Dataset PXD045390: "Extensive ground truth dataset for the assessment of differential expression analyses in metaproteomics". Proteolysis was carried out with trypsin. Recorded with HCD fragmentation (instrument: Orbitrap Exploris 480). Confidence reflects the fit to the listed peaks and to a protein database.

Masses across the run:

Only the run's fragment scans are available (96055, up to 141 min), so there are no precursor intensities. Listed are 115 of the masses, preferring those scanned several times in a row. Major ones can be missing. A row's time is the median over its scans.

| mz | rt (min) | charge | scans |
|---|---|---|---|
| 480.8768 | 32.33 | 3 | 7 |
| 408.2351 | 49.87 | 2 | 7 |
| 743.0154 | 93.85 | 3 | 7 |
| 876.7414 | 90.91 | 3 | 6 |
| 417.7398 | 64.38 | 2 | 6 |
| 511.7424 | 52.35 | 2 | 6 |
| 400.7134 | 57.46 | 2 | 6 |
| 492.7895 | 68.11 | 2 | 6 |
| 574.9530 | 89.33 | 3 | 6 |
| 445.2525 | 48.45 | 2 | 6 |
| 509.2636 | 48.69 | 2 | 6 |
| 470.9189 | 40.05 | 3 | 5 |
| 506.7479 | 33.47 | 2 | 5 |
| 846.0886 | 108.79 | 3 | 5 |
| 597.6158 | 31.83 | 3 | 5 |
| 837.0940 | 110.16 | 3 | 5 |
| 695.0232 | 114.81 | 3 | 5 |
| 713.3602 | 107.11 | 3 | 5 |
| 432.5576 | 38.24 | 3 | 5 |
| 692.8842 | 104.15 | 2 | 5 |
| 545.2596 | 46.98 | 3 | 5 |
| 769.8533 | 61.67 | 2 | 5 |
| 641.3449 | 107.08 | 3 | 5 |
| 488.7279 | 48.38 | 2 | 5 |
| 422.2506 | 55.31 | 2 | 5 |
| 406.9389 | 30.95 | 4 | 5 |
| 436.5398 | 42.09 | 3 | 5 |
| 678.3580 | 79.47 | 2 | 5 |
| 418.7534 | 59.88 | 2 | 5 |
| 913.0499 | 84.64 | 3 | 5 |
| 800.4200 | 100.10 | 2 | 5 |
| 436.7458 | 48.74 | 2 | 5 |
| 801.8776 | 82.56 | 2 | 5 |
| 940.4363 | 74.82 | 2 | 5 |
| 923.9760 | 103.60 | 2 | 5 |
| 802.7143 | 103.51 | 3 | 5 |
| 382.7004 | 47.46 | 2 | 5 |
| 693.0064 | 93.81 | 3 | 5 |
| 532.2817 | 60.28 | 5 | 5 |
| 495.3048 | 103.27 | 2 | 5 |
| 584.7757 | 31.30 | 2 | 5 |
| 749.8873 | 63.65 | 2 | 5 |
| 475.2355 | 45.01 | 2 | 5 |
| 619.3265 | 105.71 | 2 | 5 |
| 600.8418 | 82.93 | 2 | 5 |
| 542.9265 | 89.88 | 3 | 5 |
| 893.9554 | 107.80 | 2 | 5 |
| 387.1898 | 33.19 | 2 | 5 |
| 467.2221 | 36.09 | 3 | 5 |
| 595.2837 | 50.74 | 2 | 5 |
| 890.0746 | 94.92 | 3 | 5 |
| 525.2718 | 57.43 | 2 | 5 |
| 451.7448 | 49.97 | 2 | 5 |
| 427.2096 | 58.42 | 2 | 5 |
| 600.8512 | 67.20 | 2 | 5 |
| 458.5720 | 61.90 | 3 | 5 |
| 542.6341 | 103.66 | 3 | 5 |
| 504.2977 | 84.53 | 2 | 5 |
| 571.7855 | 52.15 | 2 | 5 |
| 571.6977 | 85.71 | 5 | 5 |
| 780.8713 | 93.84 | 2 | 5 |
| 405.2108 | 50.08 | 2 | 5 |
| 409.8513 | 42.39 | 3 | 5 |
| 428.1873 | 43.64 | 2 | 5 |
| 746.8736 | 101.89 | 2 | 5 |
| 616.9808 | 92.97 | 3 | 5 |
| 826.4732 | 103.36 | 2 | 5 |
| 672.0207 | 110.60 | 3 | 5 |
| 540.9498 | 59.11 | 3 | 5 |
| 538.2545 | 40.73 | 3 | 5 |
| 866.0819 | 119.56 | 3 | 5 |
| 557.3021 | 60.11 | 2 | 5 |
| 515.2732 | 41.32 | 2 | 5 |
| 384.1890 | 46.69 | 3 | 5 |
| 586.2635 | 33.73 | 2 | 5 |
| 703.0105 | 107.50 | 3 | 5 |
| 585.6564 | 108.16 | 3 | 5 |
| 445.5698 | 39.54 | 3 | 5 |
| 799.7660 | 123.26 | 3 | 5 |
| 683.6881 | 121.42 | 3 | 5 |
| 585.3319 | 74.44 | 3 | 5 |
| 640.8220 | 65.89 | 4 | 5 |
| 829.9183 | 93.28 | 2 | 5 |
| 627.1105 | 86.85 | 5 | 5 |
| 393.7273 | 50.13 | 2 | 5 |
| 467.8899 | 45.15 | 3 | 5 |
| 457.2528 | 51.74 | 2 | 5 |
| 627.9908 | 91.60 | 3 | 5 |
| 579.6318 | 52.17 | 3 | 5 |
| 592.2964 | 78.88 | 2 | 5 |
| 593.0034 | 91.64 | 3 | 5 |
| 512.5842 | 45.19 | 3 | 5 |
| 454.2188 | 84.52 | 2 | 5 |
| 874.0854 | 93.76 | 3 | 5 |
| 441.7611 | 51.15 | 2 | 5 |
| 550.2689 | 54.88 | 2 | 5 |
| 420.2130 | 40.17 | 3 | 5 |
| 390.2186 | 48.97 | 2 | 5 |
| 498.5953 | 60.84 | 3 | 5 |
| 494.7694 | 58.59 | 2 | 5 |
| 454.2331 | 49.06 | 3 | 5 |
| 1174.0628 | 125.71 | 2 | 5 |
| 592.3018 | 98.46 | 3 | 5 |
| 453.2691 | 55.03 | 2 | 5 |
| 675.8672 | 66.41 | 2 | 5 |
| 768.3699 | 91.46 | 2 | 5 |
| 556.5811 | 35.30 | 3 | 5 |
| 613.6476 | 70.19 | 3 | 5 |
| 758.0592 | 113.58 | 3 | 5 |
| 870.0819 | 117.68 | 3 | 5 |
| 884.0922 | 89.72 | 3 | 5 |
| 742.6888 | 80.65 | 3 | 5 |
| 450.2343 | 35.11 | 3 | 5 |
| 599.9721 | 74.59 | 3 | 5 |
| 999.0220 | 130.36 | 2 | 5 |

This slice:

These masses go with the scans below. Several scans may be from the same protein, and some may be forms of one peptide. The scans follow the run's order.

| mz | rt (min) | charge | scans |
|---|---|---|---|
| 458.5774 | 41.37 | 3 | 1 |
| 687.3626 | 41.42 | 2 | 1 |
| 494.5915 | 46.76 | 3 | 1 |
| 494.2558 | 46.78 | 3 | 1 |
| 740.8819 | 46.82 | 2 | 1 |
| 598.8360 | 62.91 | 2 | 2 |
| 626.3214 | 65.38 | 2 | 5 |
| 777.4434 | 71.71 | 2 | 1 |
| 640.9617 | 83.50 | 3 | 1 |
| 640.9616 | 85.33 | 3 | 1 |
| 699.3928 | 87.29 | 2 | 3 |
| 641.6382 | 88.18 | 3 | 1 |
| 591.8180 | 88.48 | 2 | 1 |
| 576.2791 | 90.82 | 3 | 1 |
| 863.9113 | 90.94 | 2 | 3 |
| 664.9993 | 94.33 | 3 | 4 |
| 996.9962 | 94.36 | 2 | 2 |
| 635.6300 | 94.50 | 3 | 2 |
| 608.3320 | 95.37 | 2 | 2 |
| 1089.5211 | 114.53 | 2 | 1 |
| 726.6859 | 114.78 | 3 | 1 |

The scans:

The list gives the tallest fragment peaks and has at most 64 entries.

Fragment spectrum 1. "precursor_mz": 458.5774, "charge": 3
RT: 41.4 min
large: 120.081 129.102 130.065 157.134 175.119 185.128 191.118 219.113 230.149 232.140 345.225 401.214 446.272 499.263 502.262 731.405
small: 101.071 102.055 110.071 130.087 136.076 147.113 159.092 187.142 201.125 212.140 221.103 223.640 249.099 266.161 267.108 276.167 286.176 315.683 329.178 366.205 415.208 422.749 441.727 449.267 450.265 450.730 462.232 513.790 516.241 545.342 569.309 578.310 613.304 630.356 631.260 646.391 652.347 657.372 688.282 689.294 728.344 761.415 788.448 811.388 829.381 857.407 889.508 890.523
Interpreted peaks: 175.119: y1, 232.140: y2, 345.225: y3, 446.272: y4, 223.640: y4++, 545.342: y5, 646.391: y6, 761.415: y7, 889.508: y8, 513.790: y9++, 578.310: y10++, 219.113: b2, 613.304: b5, 728.344: b6, 829.381: b7, 569.309: y10-H2O++, 191.118: a2, 201.125: int TV, 249.099: int EH-H2O, 266.161: int HK, 267.108: int EH, 102.055: E immonium, 110.071: H immonium, 120.081: F immonium
Best match: AFEHKDTVTIGR [confident, 99%]

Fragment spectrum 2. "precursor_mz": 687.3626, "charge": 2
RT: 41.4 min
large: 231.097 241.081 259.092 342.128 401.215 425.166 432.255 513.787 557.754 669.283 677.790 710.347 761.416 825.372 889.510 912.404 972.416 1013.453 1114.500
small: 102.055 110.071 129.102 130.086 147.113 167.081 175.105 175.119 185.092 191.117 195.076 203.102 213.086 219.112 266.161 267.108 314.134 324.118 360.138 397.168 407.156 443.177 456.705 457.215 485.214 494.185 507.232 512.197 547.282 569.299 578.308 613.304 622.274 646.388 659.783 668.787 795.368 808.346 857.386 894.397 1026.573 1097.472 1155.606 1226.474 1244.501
Same neutral mass as scan 1, in a different charge state and at about the same time. The peaks in common include scan 1's b2, b5, y1, y6, y7, y8, y9++ and y10++.
Interpreted peaks: 175.119: y1, 646.388: y6, 761.416: y7, 889.510: y8, 1026.573: y9, 513.787: y9++, 1155.606: y10, 578.308: y10++, 219.112: b2, 485.214: b4, 613.304: b5, 569.299: y10-H2O++, 191.117: a2, 102.055: E immonium, 110.071: H immonium
Best match: AFEHKDTVTIGR [confident, 99%]

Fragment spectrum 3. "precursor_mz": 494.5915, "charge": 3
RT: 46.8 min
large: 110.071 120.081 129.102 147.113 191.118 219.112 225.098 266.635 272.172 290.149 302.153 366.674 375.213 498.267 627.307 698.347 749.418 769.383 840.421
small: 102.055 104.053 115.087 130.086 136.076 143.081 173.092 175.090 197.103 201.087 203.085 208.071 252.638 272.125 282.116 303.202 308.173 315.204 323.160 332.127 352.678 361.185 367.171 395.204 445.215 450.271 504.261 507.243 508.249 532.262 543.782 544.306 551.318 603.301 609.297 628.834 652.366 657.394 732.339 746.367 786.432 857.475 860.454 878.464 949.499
Interpreted peaks: 147.113: y1, 303.202: y3, 450.271: y4, 551.318: y5, 652.366: y6, 749.418: y7, 375.213: y7++, 878.464: y8, 949.499: y9, 543.782: y10++, 628.834: y12++, 225.098: b2, 282.116: b3, 395.204: b4, 532.262: b5, 266.635: b5++, 603.301: b6, 302.153: b6++, 732.339: b7, 366.674: b7++, 129.102: y1-H2O, 130.086: y1-NH3, 860.454: y8-H2O, 507.243: b10-H2O++, 197.103: a2, 173.092: int AE-CO, 201.087: int AE, 308.173: int HGI, 102.055: E immonium, 110.071: H immonium, 120.081: F immonium
Best match: SHGIHAEPTTFGVK at M+1 [confident, 99%]

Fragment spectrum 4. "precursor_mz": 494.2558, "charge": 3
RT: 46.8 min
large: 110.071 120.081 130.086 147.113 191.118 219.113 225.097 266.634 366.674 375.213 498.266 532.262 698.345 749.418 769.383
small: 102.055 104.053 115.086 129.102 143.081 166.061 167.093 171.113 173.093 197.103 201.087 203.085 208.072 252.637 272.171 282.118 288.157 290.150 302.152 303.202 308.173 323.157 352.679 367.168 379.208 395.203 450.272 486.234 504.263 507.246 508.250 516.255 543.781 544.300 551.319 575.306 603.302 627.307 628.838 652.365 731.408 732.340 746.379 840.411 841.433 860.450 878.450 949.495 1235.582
Interpreted peaks: 147.113: y1, 303.202: y3, 450.272: y4, 551.319: y5, 652.365: y6, 749.418: y7, 375.213: y7++, 878.450: y8, 949.495: y9, 543.781: y10++, 628.838: y12++, 225.097: b2, 282.118: b3, 395.203: b4, 532.262: b5, 266.634: b5++, 603.302: b6, 302.152: b6++, 732.340: b7, 366.674: b7++, 1235.582: b12, 129.102: y1-H2O, 130.086: y1-NH3, 731.408: y7-H2O, 860.450: y8-H2O, 507.246: b10-H2O++, 197.103: a2, 504.263: a5, 575.306: a6, 171.113: int GI, 173.093: int AE-CO, 201.087: int AE, 308.173: int HGI, 379.208: int GIHA, 102.055: E immonium, 110.071: H immonium, 120.081: F immonium
Best match: SHGIHAEPTTFGVK [confident, 99%]
Apparently also in the isolation window: FAAAEPEPR/2 at m/z 494.25, with 219.113: b2, 272.171: y2, 290.150: b3, 498.266: y4, 627.307: y5, 698.345: y6, 769.383: y7

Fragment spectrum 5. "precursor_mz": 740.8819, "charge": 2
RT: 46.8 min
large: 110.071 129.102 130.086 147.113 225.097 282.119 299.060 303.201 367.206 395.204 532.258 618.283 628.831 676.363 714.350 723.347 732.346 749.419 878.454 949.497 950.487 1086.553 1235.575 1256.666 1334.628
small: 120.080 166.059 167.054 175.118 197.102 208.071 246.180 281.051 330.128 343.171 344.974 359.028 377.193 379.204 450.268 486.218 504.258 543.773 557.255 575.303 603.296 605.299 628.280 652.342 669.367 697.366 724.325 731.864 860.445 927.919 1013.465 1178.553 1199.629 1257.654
Same neutral mass as scan 4, at another charge and at about the same time. Shared peaks include that scan's y1, y3, y4, y7, y8, y9, y10++ and y12++.
Interpreted peaks: 147.113: y1, 246.180: y2, 303.201: y3, 450.268: y4, 749.419: y7, 878.454: y8, 949.497: y9, 1086.553: y10, 543.773: y10++, 1199.629: y11, 1256.666: y12, 628.831: y12++, 697.366: y13++, 225.097: b2, 282.119: b3, 395.204: b4, 532.258: b5, 603.296: b6, 732.346: b7, 1178.553: b11, 1235.575: b12, 618.283: b12++, 1334.628: b13, 129.102: y1-H2O, 130.086: y1-NH3, 860.445: y8-H2O, 377.193: b4-H2O, 1013.465: b10-H2O, 197.102: a2, 367.206: a4, 575.303: a6, 731.864: prec-H2O++, 379.204: int GIHA, 110.071: H immonium, 120.080: F immonium
Best match: SHGIHAEPTTFGVK [confident, 99%]

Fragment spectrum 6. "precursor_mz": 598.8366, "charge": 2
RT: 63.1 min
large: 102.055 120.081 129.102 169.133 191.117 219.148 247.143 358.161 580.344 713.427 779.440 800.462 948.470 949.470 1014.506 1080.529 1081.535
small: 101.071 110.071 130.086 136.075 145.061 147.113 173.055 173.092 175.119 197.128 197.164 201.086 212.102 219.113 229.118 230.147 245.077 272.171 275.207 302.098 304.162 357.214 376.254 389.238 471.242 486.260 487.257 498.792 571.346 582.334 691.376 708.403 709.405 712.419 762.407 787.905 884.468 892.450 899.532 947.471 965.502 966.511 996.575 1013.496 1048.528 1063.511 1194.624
Interpreted peaks: 175.119: y1, 272.171: y2, 713.427: y6, 357.214: y6++, 800.462: y7, 899.532: y8, 996.575: y9, 498.792: y9++, 201.086: b2, 173.092: a2, 101.071: Q immonium, 102.055: E immonium
Best match: AEPVSTQVIPR [fairly confident, 90%]

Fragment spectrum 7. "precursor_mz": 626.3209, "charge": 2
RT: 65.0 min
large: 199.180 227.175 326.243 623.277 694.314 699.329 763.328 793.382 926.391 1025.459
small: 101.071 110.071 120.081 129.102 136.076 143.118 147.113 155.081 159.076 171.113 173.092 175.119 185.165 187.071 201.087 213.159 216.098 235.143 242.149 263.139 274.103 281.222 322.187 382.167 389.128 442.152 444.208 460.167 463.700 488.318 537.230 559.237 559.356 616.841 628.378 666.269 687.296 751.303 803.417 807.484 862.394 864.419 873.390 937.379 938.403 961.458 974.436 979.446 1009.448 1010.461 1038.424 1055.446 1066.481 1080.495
Interpreted peaks: 147.113: y1, 537.230: y4, 666.269: y5, 763.328: y6, 382.167: y6++, 926.391: y7, 463.700: y7++, 1025.459: y8, 227.175: b2, 326.243: b3, 129.102: y1-H2O, 699.329: y6-CH4SO, 862.394: y7-CH4SO, 961.458: y8-CH4SO, 199.180: a2, 185.165: int LV-CO, 213.159: int LV, 235.143: int VY-CO, 263.139: int VY, 136.076: Y immonium
Best match: LLVYPENM[Oxidation]EK [confident, 99%]
Apparently also in the isolation window: DASDAVAGEDFR/2 at m/z 626.78, with 175.119: y1, 187.071: b2, 274.103: b3, 322.187: y2, 389.128: b4, 460.167: b5, 559.237: b6, 623.277: y5, 687.296: b8, 694.314: y6, 793.382: y7, 864.419: y8, 979.446: y9, 1066.481: y10

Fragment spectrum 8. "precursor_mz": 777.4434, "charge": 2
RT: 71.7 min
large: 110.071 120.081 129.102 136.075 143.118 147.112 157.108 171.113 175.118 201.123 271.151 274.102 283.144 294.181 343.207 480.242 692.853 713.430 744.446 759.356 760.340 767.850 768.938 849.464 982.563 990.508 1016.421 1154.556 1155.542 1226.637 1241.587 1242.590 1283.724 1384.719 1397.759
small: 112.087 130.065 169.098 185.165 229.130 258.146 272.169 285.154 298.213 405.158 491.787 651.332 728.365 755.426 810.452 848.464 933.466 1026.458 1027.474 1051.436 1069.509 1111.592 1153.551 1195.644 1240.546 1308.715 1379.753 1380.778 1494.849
Interpreted peaks: 175.118: y1, 744.446: y7, 1283.724: y12, 1397.759: y13, 271.151: b2, 810.452: b7, 1195.644: b11, 1308.715: b12, 1379.753: b13, 157.108: y1-H2O, 229.130: y2-NH3, 768.938: prec-NH3++, 112.087: R-NH3 immonium
Best match: RNPVLTENLTGLAR [fairly confident, 90%]

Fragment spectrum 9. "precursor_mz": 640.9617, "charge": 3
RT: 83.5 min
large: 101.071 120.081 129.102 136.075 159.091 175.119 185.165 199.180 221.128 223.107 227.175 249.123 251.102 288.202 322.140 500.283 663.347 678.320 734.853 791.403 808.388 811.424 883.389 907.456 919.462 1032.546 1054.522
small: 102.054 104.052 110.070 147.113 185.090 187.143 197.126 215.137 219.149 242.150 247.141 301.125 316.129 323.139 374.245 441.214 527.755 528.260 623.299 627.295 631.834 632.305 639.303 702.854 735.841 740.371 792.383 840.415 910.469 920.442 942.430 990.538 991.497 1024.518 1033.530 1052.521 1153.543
Interpreted peaks: 175.119: y1, 441.214: y3, 627.295: y4, 740.371: y5, 811.424: y6, 1024.518: y8, 734.853: y12++, 251.102: b2, 322.140: b3, 702.854: y12-CH4SO++, 223.107: a2, 316.129: int PAM[Oxidation], 102.054: E immonium, 104.052: M immonium, 110.070: H immonium, 136.075: Y immonium, 159.091: W immonium
Best match: SYAMPAM[Oxidation]ENVALWHER [confident, 98%]

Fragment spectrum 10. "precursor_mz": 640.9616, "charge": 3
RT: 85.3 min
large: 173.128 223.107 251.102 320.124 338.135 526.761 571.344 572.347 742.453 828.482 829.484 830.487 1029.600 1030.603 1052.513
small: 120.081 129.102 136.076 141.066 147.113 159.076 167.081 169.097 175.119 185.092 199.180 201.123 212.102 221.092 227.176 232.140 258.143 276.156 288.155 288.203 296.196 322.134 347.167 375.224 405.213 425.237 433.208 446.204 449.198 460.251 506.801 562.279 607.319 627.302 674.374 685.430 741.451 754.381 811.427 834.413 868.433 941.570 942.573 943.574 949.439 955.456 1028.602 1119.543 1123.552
Same precursor as scan 9, but 2 min later. Shared peaks include that scan's b2, b3, y1, y4 and y6.
Interpreted peaks: 175.119: y1, 627.302: y4, 811.427: y6, 251.102: b2, 322.134: b3, 223.107: a2, 136.076: Y immonium
Best match: SYAMPAM[Oxidation]ENVALWHER [leaning, 70%]; else SYAM[Oxidation]PAMENVALWHER [doubtful, 20%]
Apparently also in the isolation window: SYSISGIPVVEK/2 at m/z 639.85, with 147.113: y1, 276.156: y2, 338.135: b3, 375.224: y3, 571.344: y5, 741.451: y7, 828.482: y8, 941.570: y9, 1028.602: y10

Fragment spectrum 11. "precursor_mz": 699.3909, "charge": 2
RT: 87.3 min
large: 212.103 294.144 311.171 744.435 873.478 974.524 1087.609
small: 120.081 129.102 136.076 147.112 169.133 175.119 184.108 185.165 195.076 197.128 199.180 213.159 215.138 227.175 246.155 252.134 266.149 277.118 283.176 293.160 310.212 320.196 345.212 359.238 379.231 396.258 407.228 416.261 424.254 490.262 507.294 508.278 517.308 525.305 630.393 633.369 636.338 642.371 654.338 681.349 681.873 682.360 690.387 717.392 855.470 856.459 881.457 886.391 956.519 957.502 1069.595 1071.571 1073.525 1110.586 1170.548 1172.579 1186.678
Against scan 8, the neutral mass is about 156.11 Da lighter. Shared peaks include that scan's y1 and y7. Shifted by that mass: that scan's b7 to 654.338 (b6 here).
Interpreted peaks: 175.119: y1, 246.155: y2, 359.238: y3, 416.261: y4, 517.308: y5, 630.393: y6, 744.435: y7, 873.478: y8, 974.524: y9, 1087.609: y10, 1186.678: y11, 642.371: y12++, 212.103: b2, 311.171: b3, 424.254: b4, 525.305: b5, 654.338: b6, 855.470: y8-H2O, 856.459: y8-NH3, 956.519: y9-H2O, 957.502: y9-NH3, 1069.595: y10-H2O, 633.369: y12-H2O++, 195.076: b2-NH3, 293.160: b3-H2O, 294.144: b3-NH3, 407.228: b4-NH3, 507.294: b5-H2O, 508.278: b5-NH3, 636.338: b6-H2O, 184.108: a2, 283.176: a3, 396.258: a4, 690.387: prec-H2O++, 169.133: int PV-CO, 185.165: int VL-CO, 197.128: int PV, 213.159: int VL, 215.138: int LT, 310.212: int PVL
Best match: NPVLTENLTGLAR [confident, 99%]

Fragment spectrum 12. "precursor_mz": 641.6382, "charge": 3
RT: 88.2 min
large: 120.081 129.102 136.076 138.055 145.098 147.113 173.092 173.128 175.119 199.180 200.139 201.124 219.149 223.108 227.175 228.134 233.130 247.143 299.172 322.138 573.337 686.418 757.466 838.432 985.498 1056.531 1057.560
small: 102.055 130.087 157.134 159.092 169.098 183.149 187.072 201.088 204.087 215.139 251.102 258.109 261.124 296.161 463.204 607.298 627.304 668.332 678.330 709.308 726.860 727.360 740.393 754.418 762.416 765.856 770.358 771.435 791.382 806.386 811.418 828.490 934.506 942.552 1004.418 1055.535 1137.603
Interpreted peaks: 175.119: y1, 627.304: y4, 740.393: y5, 811.418: y6, 678.330: y11++, 726.860: y12++, 251.102: b2, 322.138: b3, 791.382: y13-H2O++, 223.108: a2, 102.055: E immonium, 136.076: Y immonium, 159.092: W immonium, 727.360: y12++ 13C
Best match: SYAM[Oxidation]PAMENVALWHER at M+2 [leaning, 75%]

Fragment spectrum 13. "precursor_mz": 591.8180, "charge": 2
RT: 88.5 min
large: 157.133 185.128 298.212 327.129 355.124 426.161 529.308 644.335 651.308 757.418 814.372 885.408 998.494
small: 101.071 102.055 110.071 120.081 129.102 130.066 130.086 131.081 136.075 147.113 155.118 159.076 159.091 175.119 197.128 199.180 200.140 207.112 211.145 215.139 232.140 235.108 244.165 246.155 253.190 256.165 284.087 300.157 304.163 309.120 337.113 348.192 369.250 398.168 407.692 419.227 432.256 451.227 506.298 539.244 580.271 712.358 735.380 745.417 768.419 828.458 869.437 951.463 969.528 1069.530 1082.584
Interpreted peaks: 175.119: y1, 304.163: y2, 451.227: y3, 580.271: y4, 651.308: y5, 814.372: y6, 407.692: y6++, 885.408: y7, 998.494: y8, 1069.530: y9, 185.128: b2, 298.212: b3, 369.250: b4, 157.133: a2, 207.112: int AY-CO, 235.108: int AY, 256.165: int ALA, 348.192: int LAY, 419.227: int ALAY, 102.055: E immonium, 120.081: F immonium, 136.075: Y immonium
Best match: LALAYAEFER [fairly confident, 90%]

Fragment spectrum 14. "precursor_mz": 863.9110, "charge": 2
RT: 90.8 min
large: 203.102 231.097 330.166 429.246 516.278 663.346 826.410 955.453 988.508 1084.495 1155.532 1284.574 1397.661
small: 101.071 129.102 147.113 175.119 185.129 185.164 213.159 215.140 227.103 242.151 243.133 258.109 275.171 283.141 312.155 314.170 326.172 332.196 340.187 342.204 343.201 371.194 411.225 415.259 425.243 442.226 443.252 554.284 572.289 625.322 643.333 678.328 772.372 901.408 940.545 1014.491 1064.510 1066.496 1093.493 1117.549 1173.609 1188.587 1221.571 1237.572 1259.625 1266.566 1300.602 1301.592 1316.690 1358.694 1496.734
Interpreted peaks: 147.113: y1, 275.171: y2, 332.196: y3, 429.246: y4, 516.278: y5, 663.346: y6, 826.410: y7, 955.453: y8, 1084.495: y9, 1155.532: y10, 1284.574: y11, 1397.661: y12, 1496.734: y13, 231.097: b2, 330.166: b3, 443.252: b4, 572.289: b5, 643.333: b6, 772.372: b7, 901.408: b8, 129.102: y1-H2O, 1266.566: y11-H2O, 312.155: b3-H2O, 425.243: b4-H2O, 554.284: b5-H2O, 625.322: b6-H2O, 203.102: a2, 415.259: a4, 185.164: int VL-CO, 213.159: int VL, 215.140: int LE-CO, 243.133: int LE, 283.141: int PGQ, 314.170: int LEA, 342.204: int EVL, 101.071: Q immonium
Best match: TEVLEAEEYFSPGQK [confident, 99%]

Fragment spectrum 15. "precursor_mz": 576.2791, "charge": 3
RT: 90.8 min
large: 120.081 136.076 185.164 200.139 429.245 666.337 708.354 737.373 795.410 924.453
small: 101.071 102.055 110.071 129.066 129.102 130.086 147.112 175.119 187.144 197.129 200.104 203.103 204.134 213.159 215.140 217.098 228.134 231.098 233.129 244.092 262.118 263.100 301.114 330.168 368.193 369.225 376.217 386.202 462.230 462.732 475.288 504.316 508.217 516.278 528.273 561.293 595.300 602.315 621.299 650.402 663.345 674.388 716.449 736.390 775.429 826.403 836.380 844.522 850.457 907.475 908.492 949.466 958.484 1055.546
Same neutral mass as scan 14, in a different charge state and at about the same time. The peaks in common include scan 14's b2, b3, y1, y4, y5, y6 and y7.
Interpreted peaks: 147.112: y1, 429.245: y4, 516.278: y5, 663.345: y6, 826.403: y7, 231.098: b2, 330.168: b3, 129.102: y1-H2O, 130.086: y1-NH3, 203.103: a2, 101.071: Q immonium, 102.055: E immonium, 120.081: F immonium, 136.076: Y immonium
Best match: TEVLEAEEYFSPGQK [confident, 99%]

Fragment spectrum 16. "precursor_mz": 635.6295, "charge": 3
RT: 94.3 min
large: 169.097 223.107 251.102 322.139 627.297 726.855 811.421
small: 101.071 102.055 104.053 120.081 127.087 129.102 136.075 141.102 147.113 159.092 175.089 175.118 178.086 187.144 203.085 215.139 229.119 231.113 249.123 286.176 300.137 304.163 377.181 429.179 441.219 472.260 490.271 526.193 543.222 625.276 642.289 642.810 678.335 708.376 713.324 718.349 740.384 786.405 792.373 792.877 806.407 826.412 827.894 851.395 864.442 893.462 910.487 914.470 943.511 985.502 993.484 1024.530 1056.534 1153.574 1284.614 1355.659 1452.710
Against scan 9, the neutral mass is about 16.00 Da lighter. The peaks in common include that scan's b2, b3, y1, y3, y4, y5, y6 and y8. Moved by the same mass, divided by the ion's charge: that scan's y12++ to 726.855.
Interpreted peaks: 175.118: y1, 304.163: y2, 441.219: y3, 627.297: y4, 740.384: y5, 811.421: y6, 910.487: y7, 1024.530: y8, 1153.574: y9, 1284.614: y10, 642.810: y10++, 1355.659: y11, 678.335: y11++, 1452.710: y12, 726.855: y12++, 792.373: y13++, 827.894: y14++, 251.102: b2, 322.139: b3, 893.462: y7-NH3, 718.349: y12-NH3++, 223.107: a2, 141.102: int PA-CO, 169.097: int PA, 175.089: int AM-CO, 203.085: int AM, 300.137: int AMP, 429.179: int PAME, 543.222: int PAMEN, 642.289: int PAMENV, 102.055: E immonium, 104.053: M immonium, 136.075: Y immonium, 159.092: W immonium, 792.877: y13++ 13C
Best match: SYAMPAMENVALWHER [confident, 99%]
Apparently also in the isolation window: TLAAQLYSEFK/2 at m/z 635.84, with 147.113: y1, 215.139: b2, 286.176: b3, 786.405: y6, 985.502: y8, 1056.534: y9

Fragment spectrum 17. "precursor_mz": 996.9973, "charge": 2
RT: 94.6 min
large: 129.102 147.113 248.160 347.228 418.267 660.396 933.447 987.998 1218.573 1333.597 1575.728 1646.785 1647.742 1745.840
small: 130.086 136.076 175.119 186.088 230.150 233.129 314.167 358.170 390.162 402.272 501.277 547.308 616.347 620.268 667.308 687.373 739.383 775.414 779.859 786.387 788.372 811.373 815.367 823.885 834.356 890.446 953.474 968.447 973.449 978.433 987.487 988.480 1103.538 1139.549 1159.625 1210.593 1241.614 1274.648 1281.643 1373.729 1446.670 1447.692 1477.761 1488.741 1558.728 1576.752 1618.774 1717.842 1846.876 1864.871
Interpreted peaks: 147.113: y1, 248.160: y2, 347.228: y3, 418.267: y4, 547.308: y5, 660.396: y6, 775.414: y7, 890.446: y8, 1159.625: y10, 1274.648: y11, 1373.729: y12, 687.373: y12++, 1488.741: y13, 186.088: b3, 358.170: b5, 620.268: b7, 834.356: b9, 1103.538: b11, 1218.573: b12, 1333.597: b13, 667.308: b13++, 1446.670: b14, 1575.728: b15, 788.372: b15++, 1646.785: b16, 823.885: b16++, 1745.840: b17, 1846.876: b18, 129.102: y1-H2O, 130.086: y1-NH3, 230.150: y2-H2O, 1618.774: y14-NH3, 973.449: b10-NH3, 1558.728: b15-NH3, 779.859: b15-NH3++, 815.367: b16-NH3++, 1717.842: a17, 987.998: prec-H2O++, 988.480: prec-NH3++
Best match: GGAATFDVDRIDDIEAVTK [confident, 99%]

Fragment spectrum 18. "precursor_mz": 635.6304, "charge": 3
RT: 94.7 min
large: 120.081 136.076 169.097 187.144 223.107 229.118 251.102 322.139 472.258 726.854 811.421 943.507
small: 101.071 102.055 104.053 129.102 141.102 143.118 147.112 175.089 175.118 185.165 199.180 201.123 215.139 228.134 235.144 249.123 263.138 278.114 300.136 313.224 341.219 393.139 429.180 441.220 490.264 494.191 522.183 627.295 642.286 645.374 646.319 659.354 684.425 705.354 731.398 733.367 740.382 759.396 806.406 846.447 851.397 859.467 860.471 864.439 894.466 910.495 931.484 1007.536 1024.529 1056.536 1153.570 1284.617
Same precursor as scan 16 and at about the same time. Shared peaks include scan 16's y4, y5, y6, y7, y8, y9, y10 and y12++.
Interpreted peaks: 175.118: y1, 441.220: y3, 627.295: y4, 740.382: y5, 811.421: y6, 910.495: y7, 1024.529: y8, 1153.570: y9, 1284.617: y10, 726.854: y12++, 251.102: b2, 322.139: b3, 223.107: a2, 141.102: int PA-CO, 169.097: int PA, 300.136: int AMP, 429.180: int PAME, 642.286: int PAMENV, 102.055: E immonium, 104.053: M immonium, 136.076: Y immonium
Best match: SYAMPAMENVALWHER [confident, 99%]

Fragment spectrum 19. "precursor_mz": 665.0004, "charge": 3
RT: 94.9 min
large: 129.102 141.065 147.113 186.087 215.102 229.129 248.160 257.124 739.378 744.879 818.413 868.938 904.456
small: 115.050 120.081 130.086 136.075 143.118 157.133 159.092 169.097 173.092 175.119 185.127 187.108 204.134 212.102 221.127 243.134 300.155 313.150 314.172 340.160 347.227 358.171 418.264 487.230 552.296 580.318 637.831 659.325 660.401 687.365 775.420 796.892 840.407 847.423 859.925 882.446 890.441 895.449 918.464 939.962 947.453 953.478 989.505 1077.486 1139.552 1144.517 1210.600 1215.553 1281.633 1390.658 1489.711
The same neutral mass as scan 17, in a different charge state and at about the same time. Shared peaks include scan 17's b5, y1, y2, y3, y4, y7, y8 and y12++.
Interpreted peaks: 147.113: y1, 248.160: y2, 347.227: y3, 418.264: y4, 775.420: y7, 890.441: y8, 580.318: y10++, 637.831: y11++, 687.365: y12++, 744.879: y13++, 818.413: y14++, 868.938: y15++, 904.456: y16++, 115.050: b2, 186.087: b3, 257.124: b4, 358.171: b5, 129.102: y1-H2O, 130.086: y1-NH3, 859.925: y15-H2O++, 895.449: y16-H2O++, 340.160: b5-H2O, 487.230: b6-H2O, 229.129: a4, 659.325: prec-NH3+++, 173.092: int AT, 243.134: int IE, 300.155: int EAV, 120.081: F immonium
Best match: GGAATFDVDRIDDIEAVTK [confident, 99%]
Apparently also in the isolation window: VDVSDPVAAWAEHNANLGK/3 at m/z 665.00, with 204.134: y2, 215.102: b2, 314.172: b3, 882.446: y8, 953.478: y9, 1139.552: y10, 1210.600: y11, 1281.633: y12

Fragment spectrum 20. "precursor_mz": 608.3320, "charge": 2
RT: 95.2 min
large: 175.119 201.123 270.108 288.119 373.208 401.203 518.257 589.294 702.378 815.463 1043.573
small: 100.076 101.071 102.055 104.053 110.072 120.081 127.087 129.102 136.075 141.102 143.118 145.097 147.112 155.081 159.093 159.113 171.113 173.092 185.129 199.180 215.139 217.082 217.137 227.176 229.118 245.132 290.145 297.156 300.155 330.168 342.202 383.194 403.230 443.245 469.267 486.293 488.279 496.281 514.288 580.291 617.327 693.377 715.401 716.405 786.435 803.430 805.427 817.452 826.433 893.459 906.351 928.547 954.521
Interpreted peaks: 175.119: y1, 290.145: y2, 403.230: y3, 518.257: y4, 589.294: y5, 702.378: y6, 815.463: y7, 928.547: y8, 1043.573: y9, 173.092: b2, 288.119: b3, 401.203: b4, 514.288: b5, 155.081: b2-H2O, 270.108: b3-H2O, 383.194: b4-H2O, 496.281: b5-H2O, 145.097: a2, 373.208: a4, 486.293: a5, 185.129: int LA, 199.180: int IL-CO, 201.123: int DI-CO, 217.082: int TD, 227.176: int IL, 229.118: int DI, 300.155: int LAD, 330.168: int TDI, 342.202: int DIL
Best match: ATDILLADIDR [doubtful, 25%]; else ATDILIADIDR [doubtful, 25%]; else ATDLLLADIDR [doubtful, 25%]; else ATDILIADLDR [doubtful, 25%]

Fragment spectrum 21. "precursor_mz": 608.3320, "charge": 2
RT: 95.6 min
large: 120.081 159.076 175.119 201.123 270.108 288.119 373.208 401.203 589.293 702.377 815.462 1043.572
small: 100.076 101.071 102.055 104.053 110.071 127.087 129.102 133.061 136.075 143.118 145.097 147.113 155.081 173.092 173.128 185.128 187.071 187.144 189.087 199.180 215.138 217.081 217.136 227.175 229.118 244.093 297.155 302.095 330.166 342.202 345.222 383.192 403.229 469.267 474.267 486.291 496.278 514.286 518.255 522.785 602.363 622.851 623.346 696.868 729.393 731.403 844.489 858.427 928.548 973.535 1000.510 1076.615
Interpreted peaks: 175.119: y1, 403.229: y3, 518.255: y4, 589.293: y5, 702.377: y6, 815.462: y7, 928.548: y8, 1043.572: y9, 173.092: b2, 288.119: b3, 401.203: b4, 514.286: b5, 155.081: b2-H2O, 270.108: b3-H2O, 383.192: b4-H2O, 496.278: b5-H2O, 145.097: a2, 373.208: a4, 486.291: a5, 185.128: int LA, 189.087: int TD-CO, 199.180: int IL-CO, 201.123: int DI-CO, 217.081: int TD, 227.175: int IL, 229.118: int DI, 330.166: int TDI, 342.202: int DIL
Best match: ATDILLADIDR [doubtful, 25%]; else ATDILIADIDR [doubtful, 25%]; else ATDLLLADIDR [doubtful, 25%]; else ATDILIADLDR [doubtful, 25%]
Apparently also in the isolation window: DADQM[Oxidation]SIAEIEKELGR/3 at m/z 607.63, with 187.071: b2, 302.095: b3, 345.222: y3, 474.267: y4, 602.363: y5, 731.403: y6, 844.489: y7, 973.535: y8

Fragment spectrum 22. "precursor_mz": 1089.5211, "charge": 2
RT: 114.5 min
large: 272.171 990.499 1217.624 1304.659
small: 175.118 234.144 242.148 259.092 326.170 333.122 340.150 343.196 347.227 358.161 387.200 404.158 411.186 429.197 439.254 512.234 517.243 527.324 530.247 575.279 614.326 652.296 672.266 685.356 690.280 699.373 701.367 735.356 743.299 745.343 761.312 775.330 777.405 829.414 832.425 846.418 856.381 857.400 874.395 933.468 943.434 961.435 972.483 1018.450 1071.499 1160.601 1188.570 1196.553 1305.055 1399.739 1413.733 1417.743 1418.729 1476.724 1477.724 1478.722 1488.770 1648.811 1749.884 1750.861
Interpreted peaks: 175.118: y1, 272.171: y2, 387.200: y3, 614.326: y5, 685.356: y6, 832.425: y7, 933.468: y8, 990.499: y9, 1160.601: y11, 1217.624: y12, 1304.659: y13, 1417.743: y14, 1488.770: y15, 1648.811: y16, 259.092: b2, 358.161: b3, 429.197: b4, 530.247: b5, 690.280: b6, 761.312: b7, 874.395: b8, 961.435: b9, 1018.450: b10, 1188.570: b12, 972.483: y9-H2O, 1399.739: y14-H2O, 340.150: b3-H2O, 411.186: b4-H2O, 512.234: b5-H2O, 672.266: b6-H2O, 743.299: b7-H2O, 856.381: b8-H2O, 326.170: int IDP, 333.122: int ATC[Carbamidomethyl], 404.158: int ATC[Carbamidomethyl]A
Best match: EEVATC[Carbamidomethyl]AISGAVGTFANIDPR [fairly confident, 90%]

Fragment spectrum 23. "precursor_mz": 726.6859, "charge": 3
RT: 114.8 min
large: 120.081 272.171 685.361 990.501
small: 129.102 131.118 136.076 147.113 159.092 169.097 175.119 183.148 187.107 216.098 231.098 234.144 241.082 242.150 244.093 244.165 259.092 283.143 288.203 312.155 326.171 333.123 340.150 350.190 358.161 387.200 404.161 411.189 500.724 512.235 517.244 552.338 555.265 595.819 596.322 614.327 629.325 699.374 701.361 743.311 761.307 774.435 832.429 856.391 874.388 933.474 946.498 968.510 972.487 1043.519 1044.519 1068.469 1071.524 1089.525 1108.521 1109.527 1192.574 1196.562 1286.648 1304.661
Same neutral mass as scan 22, at another charge and at about the same time. Shared peaks include scan 22's y2, y3, y5, y6, y7, y8, y9 and y13.
Interpreted peaks: 175.119: y1, 272.171: y2, 387.200: y3, 614.327: y5, 685.361: y6, 832.429: y7, 933.474: y8, 990.501: y9, 1304.661: y13, 259.092: b2, 358.161: b3, 761.307: b7, 874.388: b8, 596.322: y5-H2O, 972.487: y9-H2O, 1286.648: y13-H2O, 241.082: b2-H2O, 340.150: b3-H2O, 411.189: b4-H2O, 512.235: b5-H2O, 743.311: b7-H2O, 856.391: b8-H2O, 231.098: a2, 1089.525: prec++, 216.098: int SGA, 333.123: int ATC[Carbamidomethyl], 404.161: int ATC[Carbamidomethyl]A, 120.081: F immonium
Best match: EEVATC[Carbamidomethyl]AISGAVGTFANIDPR [confident, 99%]
Apparently also in the isolation window: PIDILM[Oxidation]PALSPTM[Oxidation]EEGTLSK/3 at m/z 725.70, with 147.113: y1, 234.144: y2, 326.171: b3, 552.338: b5, 699.374: b6, 1108.521: y10

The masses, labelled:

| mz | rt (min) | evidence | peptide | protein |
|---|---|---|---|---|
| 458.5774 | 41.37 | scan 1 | AFEHKDTVTIGR | purB |
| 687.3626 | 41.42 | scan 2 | AFEHKDTVTIGR | purB |
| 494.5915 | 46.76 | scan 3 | SHGIHAEPTTFGVK at M+1 | purB |
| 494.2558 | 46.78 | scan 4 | SHGIHAEPTTFGVK | purB |
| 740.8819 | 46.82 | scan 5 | SHGIHAEPTTFGVK | purB |
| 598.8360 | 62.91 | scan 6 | AEPVSTQVIPR | purB |
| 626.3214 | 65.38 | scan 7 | LLVYPENM[Oxidation]EK | purB |
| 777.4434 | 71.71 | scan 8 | RNPVLTENLTGLAR | purB |
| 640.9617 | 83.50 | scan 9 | SYAMPAM[Oxidation]ENVALWHER | purB |
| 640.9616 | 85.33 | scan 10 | SYAMPAM[Oxidation]ENVALWHER (site uncertain) | purB |
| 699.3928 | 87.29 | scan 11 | NPVLTENLTGLAR | purB |
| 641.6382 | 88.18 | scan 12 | SYAM[Oxidation]PAMENVALWHER at M+2 (uncertain) | purB, if the peptide is right |
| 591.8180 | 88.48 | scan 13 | LALAYAEFER | purB |
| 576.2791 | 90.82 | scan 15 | TEVLEAEEYFSPGQK | purB |
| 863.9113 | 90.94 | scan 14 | TEVLEAEEYFSPGQK | purB |
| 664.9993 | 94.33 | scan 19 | GGAATFDVDRIDDIEAVTK | purB |
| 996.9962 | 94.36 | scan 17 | GGAATFDVDRIDDIEAVTK | purB |
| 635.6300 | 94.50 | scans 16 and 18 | SYAMPAMENVALWHER | purB |
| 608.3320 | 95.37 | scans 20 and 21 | ATDILLADIDR (I or L uncertain) | purB |
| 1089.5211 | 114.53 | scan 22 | EEVATC[Carbamidomethyl]AISGAVGTFANIDPR | purB |
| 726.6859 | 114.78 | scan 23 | EEVATC[Carbamidomethyl]AISGAVGTFANIDPR | purB |

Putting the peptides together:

- Scans 1, 2, 3, 4, 5, 6, 7, 8, 9, 10, 11, 13, 14, 15, 16, 17, 18, 19, 20, 21, 22 and 23: 12 peptides of Adenylosuccinate lyase (purB, Q1MG34, Rhizobium johnstonii). These scans cover residues 52-70, 112-122, 131-166, 176-196, 209-219, 249-263, 272-285, 289-304 and 337-346 of its 435 residues. Scan 12 may belong here too.